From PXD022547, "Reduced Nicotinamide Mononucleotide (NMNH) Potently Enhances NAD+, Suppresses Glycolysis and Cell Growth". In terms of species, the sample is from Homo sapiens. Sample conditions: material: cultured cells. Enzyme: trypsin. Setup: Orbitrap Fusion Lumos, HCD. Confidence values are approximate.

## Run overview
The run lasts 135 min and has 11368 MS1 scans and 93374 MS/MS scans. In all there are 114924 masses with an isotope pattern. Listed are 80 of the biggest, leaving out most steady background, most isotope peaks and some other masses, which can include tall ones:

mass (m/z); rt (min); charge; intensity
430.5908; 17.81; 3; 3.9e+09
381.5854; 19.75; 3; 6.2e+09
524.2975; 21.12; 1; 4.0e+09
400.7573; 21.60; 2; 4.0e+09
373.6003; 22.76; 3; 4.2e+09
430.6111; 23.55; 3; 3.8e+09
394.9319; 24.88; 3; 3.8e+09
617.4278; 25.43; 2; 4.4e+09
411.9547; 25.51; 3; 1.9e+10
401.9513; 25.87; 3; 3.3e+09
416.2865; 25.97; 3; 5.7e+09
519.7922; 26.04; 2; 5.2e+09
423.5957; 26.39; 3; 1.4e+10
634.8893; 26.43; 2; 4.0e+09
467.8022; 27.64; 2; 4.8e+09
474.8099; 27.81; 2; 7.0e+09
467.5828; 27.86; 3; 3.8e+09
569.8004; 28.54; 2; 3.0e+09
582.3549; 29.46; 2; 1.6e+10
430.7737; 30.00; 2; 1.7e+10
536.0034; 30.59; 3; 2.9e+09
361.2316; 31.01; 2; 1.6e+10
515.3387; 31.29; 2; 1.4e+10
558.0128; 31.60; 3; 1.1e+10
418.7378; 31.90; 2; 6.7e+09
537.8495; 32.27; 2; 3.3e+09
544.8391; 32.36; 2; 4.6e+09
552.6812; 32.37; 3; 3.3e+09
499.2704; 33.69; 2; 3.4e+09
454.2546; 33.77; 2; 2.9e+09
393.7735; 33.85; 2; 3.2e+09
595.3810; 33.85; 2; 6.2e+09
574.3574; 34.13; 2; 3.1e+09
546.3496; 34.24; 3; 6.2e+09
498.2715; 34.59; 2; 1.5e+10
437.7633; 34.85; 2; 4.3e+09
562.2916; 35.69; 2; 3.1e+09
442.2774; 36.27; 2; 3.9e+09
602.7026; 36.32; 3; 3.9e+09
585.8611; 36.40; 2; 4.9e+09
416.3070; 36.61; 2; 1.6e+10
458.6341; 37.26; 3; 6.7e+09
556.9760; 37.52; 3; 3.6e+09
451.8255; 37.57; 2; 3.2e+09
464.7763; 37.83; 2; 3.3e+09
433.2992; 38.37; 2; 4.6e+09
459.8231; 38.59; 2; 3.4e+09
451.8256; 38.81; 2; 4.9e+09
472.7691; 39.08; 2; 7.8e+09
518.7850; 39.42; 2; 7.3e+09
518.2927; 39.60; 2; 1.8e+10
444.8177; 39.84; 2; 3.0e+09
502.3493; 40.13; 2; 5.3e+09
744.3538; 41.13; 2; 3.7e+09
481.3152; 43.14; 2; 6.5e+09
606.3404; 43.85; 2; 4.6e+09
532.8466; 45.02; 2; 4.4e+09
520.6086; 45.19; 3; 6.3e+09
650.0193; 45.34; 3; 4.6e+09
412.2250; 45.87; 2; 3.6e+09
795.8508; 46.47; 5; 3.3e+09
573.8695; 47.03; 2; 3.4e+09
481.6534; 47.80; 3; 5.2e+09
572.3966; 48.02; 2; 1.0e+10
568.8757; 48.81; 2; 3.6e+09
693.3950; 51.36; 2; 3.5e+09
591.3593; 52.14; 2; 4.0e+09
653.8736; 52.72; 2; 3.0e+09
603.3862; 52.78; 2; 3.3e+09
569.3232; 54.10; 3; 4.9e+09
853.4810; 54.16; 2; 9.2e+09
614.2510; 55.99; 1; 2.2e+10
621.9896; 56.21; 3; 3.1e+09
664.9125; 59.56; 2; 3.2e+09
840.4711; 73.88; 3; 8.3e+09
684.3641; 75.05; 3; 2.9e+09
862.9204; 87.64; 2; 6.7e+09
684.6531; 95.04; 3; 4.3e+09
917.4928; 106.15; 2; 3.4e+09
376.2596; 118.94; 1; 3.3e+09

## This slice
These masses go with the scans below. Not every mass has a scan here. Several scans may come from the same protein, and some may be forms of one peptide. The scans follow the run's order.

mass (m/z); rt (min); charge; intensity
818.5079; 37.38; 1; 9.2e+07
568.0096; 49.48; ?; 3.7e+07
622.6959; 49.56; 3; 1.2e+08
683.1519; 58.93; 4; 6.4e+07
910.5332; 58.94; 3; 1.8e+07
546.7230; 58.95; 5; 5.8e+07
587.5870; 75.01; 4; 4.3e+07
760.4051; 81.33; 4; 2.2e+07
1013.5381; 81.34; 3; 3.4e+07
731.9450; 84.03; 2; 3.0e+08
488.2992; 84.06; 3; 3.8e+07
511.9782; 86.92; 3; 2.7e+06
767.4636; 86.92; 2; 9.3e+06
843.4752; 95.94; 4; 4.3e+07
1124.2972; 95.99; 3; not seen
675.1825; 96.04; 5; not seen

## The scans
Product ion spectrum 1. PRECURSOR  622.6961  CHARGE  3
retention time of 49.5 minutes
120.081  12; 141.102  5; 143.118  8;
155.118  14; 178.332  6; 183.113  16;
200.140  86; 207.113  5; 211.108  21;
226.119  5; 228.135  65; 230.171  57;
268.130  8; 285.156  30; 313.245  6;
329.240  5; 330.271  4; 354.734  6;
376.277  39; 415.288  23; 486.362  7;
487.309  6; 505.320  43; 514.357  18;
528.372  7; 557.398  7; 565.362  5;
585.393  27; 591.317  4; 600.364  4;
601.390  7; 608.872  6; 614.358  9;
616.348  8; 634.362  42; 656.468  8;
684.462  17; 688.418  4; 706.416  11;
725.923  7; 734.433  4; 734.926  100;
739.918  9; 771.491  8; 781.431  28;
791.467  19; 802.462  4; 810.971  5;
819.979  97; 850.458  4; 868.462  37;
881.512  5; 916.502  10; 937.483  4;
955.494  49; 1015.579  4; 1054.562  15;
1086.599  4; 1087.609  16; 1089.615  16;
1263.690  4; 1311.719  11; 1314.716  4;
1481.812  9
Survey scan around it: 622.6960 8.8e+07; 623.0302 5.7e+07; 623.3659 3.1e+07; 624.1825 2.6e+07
Rank 1: NLGIGK(tmt)VSSFEEK(tmt) 99%
Source protein: Malate dehydrogenase, mitochondrial (MDH2, P40926)
Fragment assignments:
* 734.926 = y9++
* 819.979 = y11++
* 200.140 = a2+
* 228.135 = b2+
* 230.171 = whole tag
* 955.494 = y6+
* 505.320 = y2+
* 634.362 = y3+
* 376.277 = y1+
* 868.462 = y5+
* 285.156 = b3+
* 781.431 = y4+
* 585.393 = GIGK(tmt) internal
* 415.288 = GK(tmt) internal
* 211.108 = b2-NH3+
* 791.467 = y10++
* 514.357 = GK(tmt)V internal
* 1054.562 = y7+
* 120.081 = F immonium
* 706.416 = y8++
* 268.130 = b3-NH3+
* 616.348 = y3-H2O+
* 725.923 = y9-H2O++
* 528.372 = IGK(tmt) internal
* 601.390 = GK(tmt)VS internal
* 487.309 = y2-H2O+
* 810.971 = y11-H2O++
* 937.483 = y6-H2O+
* 850.458 = y5-H2O+

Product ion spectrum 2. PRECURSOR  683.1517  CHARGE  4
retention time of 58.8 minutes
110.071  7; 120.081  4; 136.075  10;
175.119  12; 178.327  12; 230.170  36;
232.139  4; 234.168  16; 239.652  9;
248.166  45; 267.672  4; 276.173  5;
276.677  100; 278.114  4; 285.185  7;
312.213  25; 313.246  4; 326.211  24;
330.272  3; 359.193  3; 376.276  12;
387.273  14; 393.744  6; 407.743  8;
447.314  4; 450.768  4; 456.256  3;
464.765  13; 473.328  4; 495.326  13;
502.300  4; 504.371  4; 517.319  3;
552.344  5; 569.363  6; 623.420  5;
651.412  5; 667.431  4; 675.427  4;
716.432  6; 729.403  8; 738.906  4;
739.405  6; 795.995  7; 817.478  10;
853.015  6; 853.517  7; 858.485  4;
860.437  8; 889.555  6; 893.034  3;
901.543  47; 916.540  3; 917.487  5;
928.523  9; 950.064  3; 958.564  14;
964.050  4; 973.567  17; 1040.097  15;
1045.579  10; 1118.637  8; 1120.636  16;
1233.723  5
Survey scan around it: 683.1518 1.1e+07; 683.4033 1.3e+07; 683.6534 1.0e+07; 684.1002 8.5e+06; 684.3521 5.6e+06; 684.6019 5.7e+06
Rank 1: K(tmt)HGVYNPNK(tmt)IFGVTTLDIVR 98%
Source protein: Malate dehydrogenase, mitochondrial (MDH2, P40926)
Fragment assignments:
* 276.677 = b3++
* 901.543 = y14++
* 248.166 = b2++
* 230.170 = whole tag
* 326.211 = b4++
* 973.567 = y9+
* 1120.636 = y10+
* 1040.097 = y16++
* 387.273 = y3+
* 958.564 = y15++
* 495.326 = b2+
* 464.765 = b6++
* 175.119 = y1+
* 136.075 = Y immonium
* 817.478 = y7+
* 239.652 = b2-NH3++
* 928.523 = b6+
* 407.743 = b5++
* 110.071 = H immonium
* 795.995 = y12++
* 853.517 = y13++ isotope
* 569.363 = PNK(tmt) internal
* 716.432 = y6+
* 853.015 = y13++
* 1233.723 = y11+
* 623.420 = a4+
* 552.344 = b3+
* 651.412 = b4+
* 502.300 = y4+
* 120.081 = F immonium
* 278.114 = YN internal
* 267.672 = b3-H2O++
* 330.272 = a1+
* 456.256 = b6-NH3++
* 916.540 = y8+
* 359.193 = GVTT internal
* 893.034 = y14-NH3++

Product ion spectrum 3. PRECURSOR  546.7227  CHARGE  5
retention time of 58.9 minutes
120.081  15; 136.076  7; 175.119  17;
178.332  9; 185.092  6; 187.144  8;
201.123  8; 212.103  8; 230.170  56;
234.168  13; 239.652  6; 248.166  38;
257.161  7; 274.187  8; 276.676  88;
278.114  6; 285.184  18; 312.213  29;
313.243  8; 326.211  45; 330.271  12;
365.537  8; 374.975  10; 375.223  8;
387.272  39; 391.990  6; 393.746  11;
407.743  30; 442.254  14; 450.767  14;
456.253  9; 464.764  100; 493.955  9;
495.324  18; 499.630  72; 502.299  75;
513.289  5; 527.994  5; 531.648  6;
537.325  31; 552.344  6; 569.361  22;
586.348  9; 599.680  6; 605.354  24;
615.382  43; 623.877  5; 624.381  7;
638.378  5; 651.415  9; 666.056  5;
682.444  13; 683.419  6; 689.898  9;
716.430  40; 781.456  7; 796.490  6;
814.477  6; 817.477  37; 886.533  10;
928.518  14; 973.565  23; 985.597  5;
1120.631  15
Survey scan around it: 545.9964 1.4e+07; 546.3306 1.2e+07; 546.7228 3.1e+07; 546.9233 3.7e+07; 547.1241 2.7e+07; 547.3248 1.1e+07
Rank 1: K(tmt)HGVYNPNK(tmt)IFGVTTLDIVR 50%; alternatively (tmt)-KHGVYNPNK(tmt)IFGVTTLDIVR 50%
Source protein: Malate dehydrogenase, mitochondrial (MDH2, P40926)
Fragment assignments for the first candidate:
* 464.764 = b6++
* 276.676 = b3++
* 502.299 = y4+
* 499.630 = b9+++
* 230.170 = whole tag
* 326.211 = b4++
* 615.382 = y5+
* 716.430 = y6+
* 387.272 = y3+
* 248.166 = b2++
* 817.477 = y7+
* 537.325 = b10+++
* 407.743 = b5++
* 605.354 = b12+++
* 973.565 = y9+
* 569.361 = PNK(tmt) internal
* 495.324 = b2+
* 175.119 = y1+
* 120.081 = F immonium
* 1120.631 = y10+
* 928.518 = b6+
* 682.444 = PNK(tmt)I internal
* 330.271 = a1+
* 886.533 = PNK(tmt)IFG internal
* 651.415 = b4+
* 456.253 = b6-NH3++
* 586.348 = b11+++
* 201.123 = VT internal
* 274.187 = y2+
* 212.103 = NP internal
* 257.161 = y2-NH3+
* 136.076 = Y immonium
* 239.652 = b2-NH3++
* 814.477 = b5+
* 278.114 = YN internal
* 552.344 = b3+
* 638.378 = b13+++
* 513.289 = b7++

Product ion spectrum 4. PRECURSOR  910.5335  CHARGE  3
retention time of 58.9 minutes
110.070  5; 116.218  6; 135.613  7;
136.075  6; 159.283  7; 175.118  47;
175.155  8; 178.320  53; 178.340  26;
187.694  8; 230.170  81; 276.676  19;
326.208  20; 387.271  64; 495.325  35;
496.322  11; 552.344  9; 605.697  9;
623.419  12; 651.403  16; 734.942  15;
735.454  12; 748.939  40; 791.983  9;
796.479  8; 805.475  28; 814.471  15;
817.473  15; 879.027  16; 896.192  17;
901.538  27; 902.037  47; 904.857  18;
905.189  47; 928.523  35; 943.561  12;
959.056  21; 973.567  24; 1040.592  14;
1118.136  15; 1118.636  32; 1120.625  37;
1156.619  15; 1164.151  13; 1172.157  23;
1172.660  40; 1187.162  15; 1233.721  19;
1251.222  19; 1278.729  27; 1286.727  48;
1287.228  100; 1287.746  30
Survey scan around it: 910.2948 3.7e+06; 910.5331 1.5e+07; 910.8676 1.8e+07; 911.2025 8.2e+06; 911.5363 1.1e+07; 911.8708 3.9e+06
Same neutral mass as scan 2, in a different charge state and at about the same time. Recurring here: that scan's b6+, y1+, y3+, y7+, y9+, y10+, y11+ and y14++.
Rank 1: K(tmt)HGVYNPNK(tmt)IFGVTTLDIVR 75%; alternatively (tmt)-KHGVYNPNK(tmt)IFGVTTLDIVR 25%
Source protein: Malate dehydrogenase, mitochondrial (MDH2, P40926)
Fragment assignments for the first candidate:
* 230.170 = whole tag
* 387.271 = y3+
* 902.037 = y14++ isotope
* 175.118 = y1+
* 905.189 = precursor-NH3+++ isotope
* 748.939 = b9++
* 1172.660 = b17++ isotope
* 1120.625 = y10+
* 495.325 = b2+
* 928.523 = b6+
* 1118.636 = y18++ isotope
* 805.475 = b10++
* 901.538 = y14++
* 973.567 = y9+
* 1172.157 = b17++
* 326.208 = b4++
* 276.676 = b3++
* 1233.721 = y11+
* 904.857 = precursor-NH3+++
* 879.027 = b11++
* 651.403 = b4+
* 814.471 = b5+
* 1118.136 = y18++
* 817.473 = y7+
* 623.419 = a4+
* 552.344 = b3+
* 796.479 = b5-H2O+
* 136.075 = Y immonium
* 110.070 = H immonium

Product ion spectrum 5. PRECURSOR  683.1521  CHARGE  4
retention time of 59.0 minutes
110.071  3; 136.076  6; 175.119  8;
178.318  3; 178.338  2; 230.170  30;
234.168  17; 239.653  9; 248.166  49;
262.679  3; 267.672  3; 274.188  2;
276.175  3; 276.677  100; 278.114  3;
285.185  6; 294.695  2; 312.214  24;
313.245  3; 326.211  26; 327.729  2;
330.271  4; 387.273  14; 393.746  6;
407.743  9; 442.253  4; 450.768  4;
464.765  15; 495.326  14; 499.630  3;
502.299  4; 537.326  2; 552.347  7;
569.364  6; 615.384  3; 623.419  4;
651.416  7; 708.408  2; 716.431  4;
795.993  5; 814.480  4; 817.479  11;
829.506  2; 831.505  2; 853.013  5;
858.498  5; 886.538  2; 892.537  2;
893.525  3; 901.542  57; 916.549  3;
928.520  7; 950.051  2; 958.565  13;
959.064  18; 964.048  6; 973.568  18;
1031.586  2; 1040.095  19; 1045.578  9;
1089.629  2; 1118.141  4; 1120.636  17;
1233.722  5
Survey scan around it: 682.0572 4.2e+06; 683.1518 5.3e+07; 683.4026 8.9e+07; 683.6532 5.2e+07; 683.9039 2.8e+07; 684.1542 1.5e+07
The same precursor as scan 2 and at about the same time. Shared peaks include that scan's y9+, y10+, y11+, y12++, y13++, y14++, y15++ and y16++.
Rank 1: K(tmt)HGVYNPNK(tmt)IFGVTTLDIVR 99%
Source protein: Malate dehydrogenase, mitochondrial (MDH2, P40926)
Fragment assignments:
* 276.677 = b3++
* 901.542 = y14++
* 248.166 = b2++
* 230.170 = whole tag
* 326.211 = b4++
* 1040.095 = y16++
* 959.064 = y15++ isotope
* 973.568 = y9+
* 1120.636 = y10+
* 464.765 = b6++
* 495.326 = b2+
* 387.273 = y3+
* 958.565 = y15++
* 817.479 = y7+
* 239.653 = b2-NH3++
* 407.743 = b5++
* 175.119 = y1+
* 552.347 = b3+
* 651.416 = b4+
* 928.520 = b6+
* 136.076 = Y immonium
* 569.364 = PNK(tmt) internal
* 853.013 = y13++
* 1233.722 = y11+
* 795.993 = y12++
* 716.431 = y6+
* 1118.141 = y18++
* 330.271 = a1+
* 623.419 = a4+
* 502.299 = y4+
* 814.480 = b5+
* 499.630 = b9+++
* 110.071 = H immonium
* 267.672 = b3-H2O++
* 916.549 = y8+
* 615.384 = y5+
* 278.114 = YN internal
* 537.326 = b10+++
* 950.051 = y15-NH3++
* 892.537 = y14-H2O++
* 1031.586 = y16-NH3++
* 886.538 = PNK(tmt)IFG internal
* 1089.629 = y17++
* 274.188 = y2+

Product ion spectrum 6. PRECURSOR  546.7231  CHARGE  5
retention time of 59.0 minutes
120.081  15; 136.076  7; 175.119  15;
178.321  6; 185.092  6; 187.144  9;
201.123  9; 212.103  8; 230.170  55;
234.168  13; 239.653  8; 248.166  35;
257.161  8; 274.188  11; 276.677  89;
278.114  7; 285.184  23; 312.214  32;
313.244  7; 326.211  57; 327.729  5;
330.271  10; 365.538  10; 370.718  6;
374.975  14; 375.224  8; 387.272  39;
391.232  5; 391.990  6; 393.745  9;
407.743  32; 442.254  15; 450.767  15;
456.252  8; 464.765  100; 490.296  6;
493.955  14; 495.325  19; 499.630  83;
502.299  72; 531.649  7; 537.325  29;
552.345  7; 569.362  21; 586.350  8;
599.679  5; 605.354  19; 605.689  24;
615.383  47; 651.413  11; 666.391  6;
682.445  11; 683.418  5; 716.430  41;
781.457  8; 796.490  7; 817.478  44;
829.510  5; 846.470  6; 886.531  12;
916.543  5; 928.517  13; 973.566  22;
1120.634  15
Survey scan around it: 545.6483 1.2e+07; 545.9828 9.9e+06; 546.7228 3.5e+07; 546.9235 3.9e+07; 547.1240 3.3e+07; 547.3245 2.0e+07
The same neutral mass as scan 5, in a different charge state and at about the same time. A modification may sit on another residue here, which would move the fragments between the two sites. Recurring here: that scan's y3+, y4+, y5+, y6+, y7+, y8+, y9+ and y10+.
Rank 1: (tmt)-KHGVYNPNK(tmt)IFGVTTLDIVR 65%; alternatively K(tmt)HGVYNPNK(tmt)IFGVTTLDIVR 30%
Source protein: Malate dehydrogenase, mitochondrial (MDH2, P40926)
Fragment assignments for the first candidate:
* 464.765 = b6++
* 276.677 = b3++
* 499.630 = b9+++
* 502.299 = y4+
* 326.211 = b4++
* 230.170 = whole tag
* 615.383 = y5+
* 817.478 = y7+
* 716.430 = y6+
* 387.272 = y3+
* 248.166 = b2++
* 407.743 = b5++
* 537.325 = b10+++
* 605.689 = b12+++ isotope
* 973.566 = y9+
* 569.362 = PNK(tmt) internal
* 605.354 = b12+++
* 495.325 = b2+
* 120.081 = F immonium
* 175.119 = y1+
* 1120.634 = y10+
* 928.517 = b6+
* 886.531 = PNK(tmt)IFG internal
* 274.188 = y2+
* 682.445 = PNK(tmt)I internal
* 651.413 = b4+
* 330.271 = a1+
* 201.123 = VT internal
* 586.350 = b11+++
* 257.161 = y2-NH3+
* 239.653 = b2-NH3++
* 456.252 = b6-NH3++
* 212.103 = NP internal
* 136.076 = Y immonium
* 552.345 = b3+
* 278.114 = YN internal
* 829.510 = PNK(tmt)IF internal
* 916.543 = y8+

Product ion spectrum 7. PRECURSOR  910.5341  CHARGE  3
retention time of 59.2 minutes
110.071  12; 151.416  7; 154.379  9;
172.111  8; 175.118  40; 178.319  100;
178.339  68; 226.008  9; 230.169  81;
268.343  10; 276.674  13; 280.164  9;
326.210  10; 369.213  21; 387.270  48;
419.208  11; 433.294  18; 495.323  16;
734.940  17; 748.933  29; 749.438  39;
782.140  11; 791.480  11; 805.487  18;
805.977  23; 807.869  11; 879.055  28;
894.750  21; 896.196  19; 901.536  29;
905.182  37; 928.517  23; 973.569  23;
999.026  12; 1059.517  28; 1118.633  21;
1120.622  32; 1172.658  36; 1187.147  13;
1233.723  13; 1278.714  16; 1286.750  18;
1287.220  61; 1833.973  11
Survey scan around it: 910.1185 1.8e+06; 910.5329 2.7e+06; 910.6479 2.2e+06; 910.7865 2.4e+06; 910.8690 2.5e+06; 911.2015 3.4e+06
Same neutral mass as scan 5, at another charge and at about the same time. A modification may sit on another residue here, which would move the fragments between the two sites. The peaks in common include scan 5's b4++, b6+, y1+, y3+, y9+, y10+, y11+ and y14++.
Rank 1: (tmt)-KHGVYNPNK(tmt)IFGVTTLDIVR 85%; alternatively K(tmt)HGVYNPNK(tmt)IFGVTTLDIVR 5%
Source protein: Malate dehydrogenase, mitochondrial (MDH2, P40926)
Fragment assignments for the first candidate:
* 230.169 = whole tag
* 387.270 = y3+
* 175.118 = y1+
* 749.438 = b9++ isotope
* 1120.622 = y10+
* 748.933 = b9++
* 901.536 = y14++
* 928.517 = b6+
* 973.569 = y9+
* 805.487 = b10++
* 495.323 = b2+
* 276.674 = b3++
* 1233.723 = y11+
* 110.071 = H immonium
* 326.210 = b4++

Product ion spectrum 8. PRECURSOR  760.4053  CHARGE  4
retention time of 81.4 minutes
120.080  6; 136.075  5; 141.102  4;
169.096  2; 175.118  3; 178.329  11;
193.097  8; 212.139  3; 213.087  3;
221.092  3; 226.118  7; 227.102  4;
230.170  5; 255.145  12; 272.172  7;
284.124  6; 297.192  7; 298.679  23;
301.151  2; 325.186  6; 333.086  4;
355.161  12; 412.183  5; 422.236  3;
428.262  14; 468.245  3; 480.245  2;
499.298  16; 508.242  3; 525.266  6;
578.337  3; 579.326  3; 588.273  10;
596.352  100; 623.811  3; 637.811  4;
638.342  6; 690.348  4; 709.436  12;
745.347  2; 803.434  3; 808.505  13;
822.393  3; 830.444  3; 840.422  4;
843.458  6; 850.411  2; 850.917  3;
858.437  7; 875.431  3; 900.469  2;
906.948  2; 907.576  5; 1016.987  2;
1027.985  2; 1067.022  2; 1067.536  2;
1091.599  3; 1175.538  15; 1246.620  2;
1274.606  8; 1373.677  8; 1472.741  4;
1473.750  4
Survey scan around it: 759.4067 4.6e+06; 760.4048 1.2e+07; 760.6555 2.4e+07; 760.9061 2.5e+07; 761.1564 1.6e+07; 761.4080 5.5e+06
Rank 1: GYLGPEQLPDC(cam)LK(tmt)GC(cam)DVVVIPAGVPR 90%
Source protein: Malate dehydrogenase, mitochondrial (MDH2, P40926)
Fragment assignments:
* 596.352 = y6+
* 298.679 = y6++
* 499.298 = y5+
* 428.262 = y4+
* 808.505 = y8+
* 355.161 = PEQ internal
* 709.436 = y7+
* 255.145 = y2-NH3+
* 193.097 = a2+
* 858.437 = b8+
* 272.172 = y2+
* 226.118 = PAG internal
* 843.458 = PDC(cam)LK(tmt) internal
* 284.124 = GPE internal
* 325.186 = PAGV internal
* 412.183 = GPEQ internal
* 136.075 = Y immonium
* 230.170 = whole tag
* 907.576 = y9+
* 227.102 = PE internal
* 840.422 = b8-H2O+
* 141.102 = PA-CO internal
* 333.086 = GC(cam)D internal
* 690.348 = K(tmt)GC(cam)D internal
* 221.092 = b2+
* 213.087 = PD internal
* 579.326 = y6-NH3+
* 830.444 = a8+
* 175.118 = y1+
* 468.245 = PEQL internal
* 745.347 = b7+
* 169.096 = PA internal
* 1016.987 = b16++

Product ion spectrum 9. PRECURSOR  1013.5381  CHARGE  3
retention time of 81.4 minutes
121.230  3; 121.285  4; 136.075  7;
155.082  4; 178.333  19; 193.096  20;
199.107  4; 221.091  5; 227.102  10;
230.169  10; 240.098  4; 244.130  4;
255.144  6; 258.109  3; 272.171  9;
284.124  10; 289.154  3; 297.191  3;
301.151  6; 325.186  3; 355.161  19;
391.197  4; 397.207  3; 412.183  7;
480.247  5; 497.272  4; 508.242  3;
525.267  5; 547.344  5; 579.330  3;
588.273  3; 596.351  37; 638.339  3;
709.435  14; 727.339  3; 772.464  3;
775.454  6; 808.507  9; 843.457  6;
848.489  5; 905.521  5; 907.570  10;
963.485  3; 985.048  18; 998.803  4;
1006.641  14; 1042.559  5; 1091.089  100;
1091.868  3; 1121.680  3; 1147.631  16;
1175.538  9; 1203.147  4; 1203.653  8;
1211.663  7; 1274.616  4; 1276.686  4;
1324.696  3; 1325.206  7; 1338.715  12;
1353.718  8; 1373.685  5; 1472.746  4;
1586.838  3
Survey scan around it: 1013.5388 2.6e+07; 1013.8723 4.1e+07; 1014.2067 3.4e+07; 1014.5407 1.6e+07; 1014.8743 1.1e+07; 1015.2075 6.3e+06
The same neutral mass as scan 8, in a different charge state and at about the same time. The peaks in common include scan 8's b2+, y2+, y6+, y7+, y8+ and y9+.
Rank 1: GYLGPEQLPDC(cam)LK(tmt)GC(cam)DVVVIPAGVPR 99%
Source protein: Malate dehydrogenase, mitochondrial (MDH2, P40926)
Fragment assignments:
* 1091.089 = y18++
* 596.351 = y6+
* 193.096 = a2+
* 355.161 = PEQ internal
* 985.048 = y16++
* 1147.631 = y19++
* 1006.641 = y10+
* 709.435 = y7+
* 1338.715 = y13+
* 227.102 = PE internal
* 284.124 = GPE internal
* 907.570 = y9+
* 230.169 = whole tag
* 808.507 = y8+
* 272.171 = y2+
* 1203.653 = y20-NH3++ isotope
* 136.075 = Y immonium
* 1325.206 = y22++ isotope
* 1211.663 = y20++
* 412.183 = GPEQ internal
* 843.457 = PDC(cam)LK(tmt) internal
* 255.144 = y2-NH3+
* 221.091 = b2+
* 1042.559 = y17++
* 848.489 = y14++
* 155.082 = GP internal
* 391.197 = b4+
* 1203.147 = y20-NH3++
* 199.107 = PE-CO internal
* 240.098 = EQ-H2O internal
* 325.186 = PAGV internal
* 397.207 = LGPE internal
* 727.339 = b7-H2O+
* 258.109 = EQ internal
* 579.330 = y6-NH3+
* 1324.696 = y22++

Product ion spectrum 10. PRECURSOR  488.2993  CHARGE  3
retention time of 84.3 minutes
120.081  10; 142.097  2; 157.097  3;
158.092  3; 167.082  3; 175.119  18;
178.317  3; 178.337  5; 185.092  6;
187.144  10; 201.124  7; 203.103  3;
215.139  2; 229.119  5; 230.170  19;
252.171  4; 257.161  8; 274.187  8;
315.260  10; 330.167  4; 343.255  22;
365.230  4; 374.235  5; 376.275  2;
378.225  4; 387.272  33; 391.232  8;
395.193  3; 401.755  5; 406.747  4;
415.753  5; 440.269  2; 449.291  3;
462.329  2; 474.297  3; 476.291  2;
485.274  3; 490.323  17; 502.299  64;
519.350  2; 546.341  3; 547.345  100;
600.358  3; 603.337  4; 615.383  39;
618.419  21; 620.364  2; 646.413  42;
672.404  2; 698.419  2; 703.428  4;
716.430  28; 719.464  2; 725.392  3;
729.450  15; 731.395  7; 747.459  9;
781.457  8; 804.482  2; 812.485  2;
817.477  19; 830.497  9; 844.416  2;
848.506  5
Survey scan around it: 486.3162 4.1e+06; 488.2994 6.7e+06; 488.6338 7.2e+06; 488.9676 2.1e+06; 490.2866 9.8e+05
Relative to scan 2, the neutral mass is about 1266.70 Da lighter. Recurring here: scan 2's y1+, y3+, y4+, y6+ and y7+.
Rank 1: (tmt)-IFGVTTLDIVR 99%
Source protein: Malate dehydrogenase, mitochondrial (MDH2, P40926)
Fragment assignments:
* 547.345 = b3+
* 502.299 = y4+
* 646.413 = b4+
* 615.383 = y5+
* 387.272 = y3+
* 716.430 = y6+
* 343.255 = b1+
* 618.419 = a4+
* 230.170 = whole tag
* 817.477 = y7+
* 175.119 = y1+
* 490.323 = b2+
* 729.450 = b5-H2O+
* 187.144 = TL-CO internal
* 315.260 = a1+
* 120.081 = F immonium
* 747.459 = b5+
* 830.497 = b6-H2O+
* 274.187 = y2+
* 257.161 = y2-NH3+
* 201.124 = VT internal
* 185.092 = TT-H2O internal
* 848.506 = b6+
* 229.119 = LD internal
* 330.167 = TLD internal
* 157.097 = GV internal
* 203.103 = TT internal
* 158.092 = y1-NH3+
* 485.274 = y4-NH3+
* 719.464 = a5+
* 519.350 = a3+
* 215.139 = TL internal
* 698.419 = y6-H2O+
* 462.329 = a2+

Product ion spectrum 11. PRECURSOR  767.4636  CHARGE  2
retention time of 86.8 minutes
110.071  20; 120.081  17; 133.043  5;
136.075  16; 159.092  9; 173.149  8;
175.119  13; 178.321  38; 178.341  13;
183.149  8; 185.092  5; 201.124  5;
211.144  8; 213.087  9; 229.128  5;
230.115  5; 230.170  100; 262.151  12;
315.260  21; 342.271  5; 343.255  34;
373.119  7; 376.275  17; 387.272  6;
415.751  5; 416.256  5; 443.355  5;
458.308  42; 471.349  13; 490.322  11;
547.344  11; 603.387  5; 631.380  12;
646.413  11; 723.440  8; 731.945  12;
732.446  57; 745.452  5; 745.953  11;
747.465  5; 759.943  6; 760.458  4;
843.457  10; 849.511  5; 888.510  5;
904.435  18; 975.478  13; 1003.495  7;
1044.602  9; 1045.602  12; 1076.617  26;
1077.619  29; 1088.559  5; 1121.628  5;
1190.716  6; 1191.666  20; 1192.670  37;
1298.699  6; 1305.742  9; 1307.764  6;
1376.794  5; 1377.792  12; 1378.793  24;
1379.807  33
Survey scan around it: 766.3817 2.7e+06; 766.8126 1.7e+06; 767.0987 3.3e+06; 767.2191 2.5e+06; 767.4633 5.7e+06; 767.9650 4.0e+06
Compared with scan 10, the neutral mass is about 71.04 Da heavier. Shared peaks include scan 10's b1+, b2+, b3+, b4+ and b5+. Shifted by that mass: that scan's y3+ to 458.308 (y4+ here), y7+ to 888.510 (y8+ here).
Rank 1: (tmt)-IFGVTTLDIVRA 99%
Source protein: Malate dehydrogenase, mitochondrial (MDH2, P40926)
Fragment assignments:
* 230.170 = whole tag
* 458.308 = y4+
* 343.255 = b1+
* 1077.619 = b8+ isotope
* 1076.617 = b8+
* 315.260 = a1+
* 1191.666 = y11+
* 120.081 = F immonium
* 1045.602 = y10+ isotope
* 646.413 = b4+
* 490.322 = b2+
* 547.344 = b3+
* 1044.602 = y10+
* 888.510 = y8+
* 747.465 = b5+
* 229.128 = y2-NH3+

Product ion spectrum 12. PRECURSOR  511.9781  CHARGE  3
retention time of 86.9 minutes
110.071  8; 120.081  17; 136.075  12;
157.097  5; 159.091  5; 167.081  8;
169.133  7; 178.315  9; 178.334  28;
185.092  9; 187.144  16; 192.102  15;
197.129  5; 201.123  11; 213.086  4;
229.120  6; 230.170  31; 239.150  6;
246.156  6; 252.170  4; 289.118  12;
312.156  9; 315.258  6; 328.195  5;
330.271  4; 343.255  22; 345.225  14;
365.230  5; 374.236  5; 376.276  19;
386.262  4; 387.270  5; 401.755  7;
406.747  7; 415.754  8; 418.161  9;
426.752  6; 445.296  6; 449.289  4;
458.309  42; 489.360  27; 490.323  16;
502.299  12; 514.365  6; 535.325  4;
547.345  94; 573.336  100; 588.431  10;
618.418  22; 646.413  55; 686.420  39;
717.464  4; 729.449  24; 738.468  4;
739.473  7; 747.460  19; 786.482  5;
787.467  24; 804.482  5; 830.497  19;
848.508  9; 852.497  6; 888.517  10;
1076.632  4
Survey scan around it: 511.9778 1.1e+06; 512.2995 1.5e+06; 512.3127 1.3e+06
Same neutral mass as scan 11, at another charge and at about the same time. The peaks in common include that scan's b1+, b2+, b3+, b4+, b5+, y4+ and y8+.
Rank 1: (tmt)-IFGVTTLDIVRA 99%
Source protein: Malate dehydrogenase, mitochondrial (MDH2, P40926)
Fragment assignments:
* 573.336 = y5+
* 547.345 = b3+
* 646.413 = b4+
* 458.309 = y4+
* 686.420 = y6+
* 230.170 = whole tag
* 729.449 = b5-H2O+
* 787.467 = y7+
* 618.418 = a4+
* 343.255 = b1+
* 830.497 = b6-H2O+
* 747.460 = b5+
* 120.081 = F immonium
* 490.323 = b2+
* 345.225 = y3+
* 201.123 = VT internal
* 888.517 = y8+
* 848.508 = b6+
* 229.120 = LD internal
* 315.258 = a1+
* 246.156 = y2+
* 157.097 = GV internal
* 328.195 = y3-NH3+

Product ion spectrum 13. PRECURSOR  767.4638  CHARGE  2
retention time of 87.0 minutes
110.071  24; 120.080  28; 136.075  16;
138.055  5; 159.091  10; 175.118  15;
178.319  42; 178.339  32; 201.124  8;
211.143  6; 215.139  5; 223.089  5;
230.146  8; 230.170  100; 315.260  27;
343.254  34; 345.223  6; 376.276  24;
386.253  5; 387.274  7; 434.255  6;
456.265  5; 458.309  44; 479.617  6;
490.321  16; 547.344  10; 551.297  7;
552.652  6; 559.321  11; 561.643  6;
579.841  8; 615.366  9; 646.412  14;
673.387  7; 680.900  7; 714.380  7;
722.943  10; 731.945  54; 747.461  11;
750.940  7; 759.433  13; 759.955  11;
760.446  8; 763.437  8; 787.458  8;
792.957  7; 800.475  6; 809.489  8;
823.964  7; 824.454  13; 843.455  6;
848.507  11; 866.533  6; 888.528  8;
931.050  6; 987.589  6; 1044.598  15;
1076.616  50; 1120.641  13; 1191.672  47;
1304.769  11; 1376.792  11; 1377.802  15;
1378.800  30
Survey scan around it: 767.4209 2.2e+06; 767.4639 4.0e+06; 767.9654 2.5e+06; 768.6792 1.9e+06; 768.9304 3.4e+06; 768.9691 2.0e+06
Same precursor as scan 11 and at about the same time. The peaks in common include scan 11's b2+, b3+, b4+, b5+, b8+, y4+, y10+ and y11+.
Rank 1: (tmt)-IFGVTTLDIVRA 99%
Source protein: Malate dehydrogenase, mitochondrial (MDH2, P40926)
Fragment assignments:
* 230.170 = whole tag
* 1076.616 = b8+
* 1191.672 = y11+
* 458.309 = y4+
* 343.254 = b1+
* 120.080 = F immonium
* 315.260 = a1+
* 490.321 = b2+
* 1044.598 = y10+
* 646.412 = b4+
* 747.461 = b5+
* 848.507 = b6+
* 547.344 = b3+
* 722.943 = b11++
* 787.458 = y7+
* 987.589 = y9+
* 345.223 = y3+

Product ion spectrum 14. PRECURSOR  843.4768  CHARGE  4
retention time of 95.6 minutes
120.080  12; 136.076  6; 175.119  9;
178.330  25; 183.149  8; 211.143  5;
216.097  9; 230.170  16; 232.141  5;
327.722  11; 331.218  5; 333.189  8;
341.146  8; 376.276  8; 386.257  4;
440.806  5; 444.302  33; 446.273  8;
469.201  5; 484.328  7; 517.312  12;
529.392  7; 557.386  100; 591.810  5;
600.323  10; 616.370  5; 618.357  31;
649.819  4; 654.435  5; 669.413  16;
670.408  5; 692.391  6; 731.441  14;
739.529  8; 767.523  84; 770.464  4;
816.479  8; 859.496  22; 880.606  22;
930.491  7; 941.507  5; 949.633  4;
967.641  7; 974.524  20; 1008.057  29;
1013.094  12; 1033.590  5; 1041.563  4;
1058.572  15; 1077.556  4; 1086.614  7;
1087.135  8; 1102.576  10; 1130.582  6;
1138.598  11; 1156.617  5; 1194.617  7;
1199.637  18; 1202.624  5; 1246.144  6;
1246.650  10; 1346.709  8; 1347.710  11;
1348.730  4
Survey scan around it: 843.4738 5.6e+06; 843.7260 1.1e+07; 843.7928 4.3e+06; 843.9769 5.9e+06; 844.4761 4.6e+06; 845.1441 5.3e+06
Rank 1: (tmt)-TIIPLISQC(cam)TPK(tmt)VDFPQDQLTALTGR 99%
Source protein: Malate dehydrogenase, mitochondrial (MDH2, P40926)
Fragment assignments:
* 557.386 = b3+
* 767.523 = b5+
* 444.302 = b2+
* 618.357 = y6+
* 1008.057 = y16++
* 859.496 = y8+
* 880.606 = b6+
* 974.524 = y9+
* 1199.637 = y11+
* 669.413 = PK(tmt)VD internal
* 230.170 = whole tag
* 1058.572 = y17++
* 731.441 = y7+
* 1013.094 = b14++
* 120.080 = F immonium
* 517.312 = y5+
* 1138.598 = y18++
* 1347.710 = y12+ isotope
* 600.323 = y11++
* 1246.650 = y20++ isotope
* 1102.576 = y10+
* 175.119 = y1+
* 216.097 = SQ internal
* 183.149 = IP-CO internal
* 1346.709 = y12+
* 816.479 = PK(tmt)VDF internal
* 446.273 = y4+
* 341.146 = PQD internal
* 333.189 = y3+
* 739.529 = a5+
* 967.641 = b7+
* 529.392 = a3+
* 1246.144 = y20++
* 331.218 = b1+
* 591.810 = y11-NH3++
* 211.143 = IP internal
* 1202.624 = y19++
* 654.435 = b4+
* 469.201 = PQDQ internal
* 232.141 = y2+
* 949.633 = b7-H2O+

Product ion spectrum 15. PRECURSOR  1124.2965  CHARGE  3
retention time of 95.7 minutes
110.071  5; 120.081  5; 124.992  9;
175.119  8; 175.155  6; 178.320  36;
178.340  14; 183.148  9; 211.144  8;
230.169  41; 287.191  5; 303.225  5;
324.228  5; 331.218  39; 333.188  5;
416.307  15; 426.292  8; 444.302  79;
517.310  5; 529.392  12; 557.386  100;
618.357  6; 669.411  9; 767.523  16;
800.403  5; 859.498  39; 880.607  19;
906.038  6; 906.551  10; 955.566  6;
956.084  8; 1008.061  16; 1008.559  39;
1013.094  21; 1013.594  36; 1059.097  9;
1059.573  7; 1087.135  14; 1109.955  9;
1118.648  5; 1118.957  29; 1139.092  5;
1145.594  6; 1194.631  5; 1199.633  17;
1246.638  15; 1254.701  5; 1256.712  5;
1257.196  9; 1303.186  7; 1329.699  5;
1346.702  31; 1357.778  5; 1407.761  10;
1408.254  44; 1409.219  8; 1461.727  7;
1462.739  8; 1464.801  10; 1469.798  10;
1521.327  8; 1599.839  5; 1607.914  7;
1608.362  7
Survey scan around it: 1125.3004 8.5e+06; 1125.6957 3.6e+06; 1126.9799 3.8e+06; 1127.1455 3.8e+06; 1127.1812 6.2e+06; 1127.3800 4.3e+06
Same neutral mass as scan 14, in a different charge state and at about the same time. Recurring here: scan 14's y1+, y3+, y5+, y6+, y8+, y11+, y12+ and y16++.
Rank 1: (tmt)-TIIPLISQC(cam)TPK(tmt)VDFPQDQLTALTGR 99%
Source protein: Malate dehydrogenase, mitochondrial (MDH2, P40926)
Fragment assignments:
* 557.386 = b3+
* 444.302 = b2+
* 230.169 = whole tag
* 859.498 = y8+
* 331.218 = b1+
* 1013.594 = b14++ isotope
* 1346.702 = y12+
* 1013.094 = b14++
* 880.607 = b6+
* 1199.633 = y11+
* 767.523 = b5+
* 1008.061 = y16++
* 416.307 = a2+
* 529.392 = a3+
* 1407.761 = y23++
* 669.411 = PK(tmt)VD internal
* 183.148 = IP-CO internal
* 1462.739 = y13+ isotope
* 426.292 = b2-H2O+
* 211.144 = IP internal
* 175.119 = y1+
* 1461.727 = y13+
* 906.038 = b12++
* 618.357 = y6+
* 517.310 = y5+
* 303.225 = a1+
* 324.228 = IIP internal
* 333.188 = y3+
* 120.081 = F immonium

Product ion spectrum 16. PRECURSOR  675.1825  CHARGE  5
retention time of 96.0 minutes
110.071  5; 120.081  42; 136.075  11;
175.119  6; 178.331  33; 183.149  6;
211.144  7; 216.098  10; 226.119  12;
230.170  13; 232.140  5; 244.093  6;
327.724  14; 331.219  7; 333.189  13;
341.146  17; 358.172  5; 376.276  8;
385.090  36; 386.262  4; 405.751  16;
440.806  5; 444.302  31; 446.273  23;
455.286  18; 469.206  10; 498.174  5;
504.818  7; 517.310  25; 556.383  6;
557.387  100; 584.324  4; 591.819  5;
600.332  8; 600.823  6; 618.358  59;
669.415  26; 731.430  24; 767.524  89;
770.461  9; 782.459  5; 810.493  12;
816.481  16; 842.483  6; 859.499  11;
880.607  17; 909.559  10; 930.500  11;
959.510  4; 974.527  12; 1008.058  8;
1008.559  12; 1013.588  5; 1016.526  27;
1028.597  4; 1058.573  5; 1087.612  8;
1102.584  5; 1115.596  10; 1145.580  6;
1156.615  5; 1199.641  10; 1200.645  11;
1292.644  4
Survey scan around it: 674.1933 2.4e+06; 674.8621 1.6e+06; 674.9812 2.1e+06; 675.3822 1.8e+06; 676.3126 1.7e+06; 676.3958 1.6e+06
Rank 1: (tmt)-TIIPLISQC(cam)TPK(tmt)VDFPQDQLTALTGR picked at isotope +1 99%
Source protein: Malate dehydrogenase, mitochondrial (MDH2, P40926)
Fragment assignments:
* 557.387 = b3+
* 767.524 = b5+
* 618.358 = y6+
* 120.081 = F immonium
* 444.302 = b2+
* 669.415 = PK(tmt)VD internal
* 517.310 = y5+
* 446.273 = y4+
* 880.607 = b6+
* 341.146 = PQD internal
* 816.481 = PK(tmt)VDF internal
* 230.170 = whole tag
* 333.189 = y3+
* 1008.559 = y16++ isotope
* 226.119 = PQ internal
* 974.527 = y9+
* 1200.645 = y11+ isotope
* 859.499 = y8+
* 216.098 = SQ internal
* 1199.641 = y11+
* 469.206 = PQDQ internal
* 1008.058 = y16++
* 331.219 = b1+
* 211.144 = IP internal
* 175.119 = y1+
* 183.149 = IP-CO internal
* 244.093 = QD internal
* 1102.584 = y10+
* 232.140 = y2+

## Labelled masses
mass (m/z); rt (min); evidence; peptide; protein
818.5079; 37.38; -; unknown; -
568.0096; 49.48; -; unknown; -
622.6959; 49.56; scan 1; NLGIGK(tmt)VSSFEEK(tmt); MDH2
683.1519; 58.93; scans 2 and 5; K(tmt)HGVYNPNK(tmt)IFGVTTLDIVR; MDH2
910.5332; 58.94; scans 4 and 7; (tmt)-KHGVYNPNK(tmt)IFGVTTLDIVR (site uncertain); MDH2
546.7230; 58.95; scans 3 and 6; (tmt)-KHGVYNPNK(tmt)IFGVTTLDIVR (site uncertain); MDH2
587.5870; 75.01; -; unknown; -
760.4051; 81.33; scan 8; GYLGPEQLPDC(cam)LK(tmt)GC(cam)DVVVIPAGVPR; MDH2
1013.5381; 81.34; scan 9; GYLGPEQLPDC(cam)LK(tmt)GC(cam)DVVVIPAGVPR; MDH2
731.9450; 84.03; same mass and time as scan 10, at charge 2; (tmt)-IFGVTTLDIVR; MDH2
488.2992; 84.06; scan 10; (tmt)-IFGVTTLDIVR; MDH2
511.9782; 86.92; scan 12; (tmt)-IFGVTTLDIVRA; MDH2
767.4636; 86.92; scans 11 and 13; (tmt)-IFGVTTLDIVRA; MDH2
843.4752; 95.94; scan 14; (tmt)-TIIPLISQC(cam)TPK(tmt)VDFPQDQLTALTGR; MDH2
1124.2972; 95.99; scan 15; (tmt)-TIIPLISQC(cam)TPK(tmt)VDFPQDQLTALTGR; MDH2
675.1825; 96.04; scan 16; (tmt)-TIIPLISQC(cam)TPK(tmt)VDFPQDQLTALTGR picked at isotope +1; MDH2

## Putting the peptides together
- Scans 1, 2, 3, 4, 5, 6, 7, 8, 9, 10, 11, 12, 13, 14, 15 and 16: 6 peptides of Malate dehydrogenase, mitochondrial (MDH2, P40926). These scans cover residues 79-104, 157-177, 204-229 and 302-314 of its 338 residues.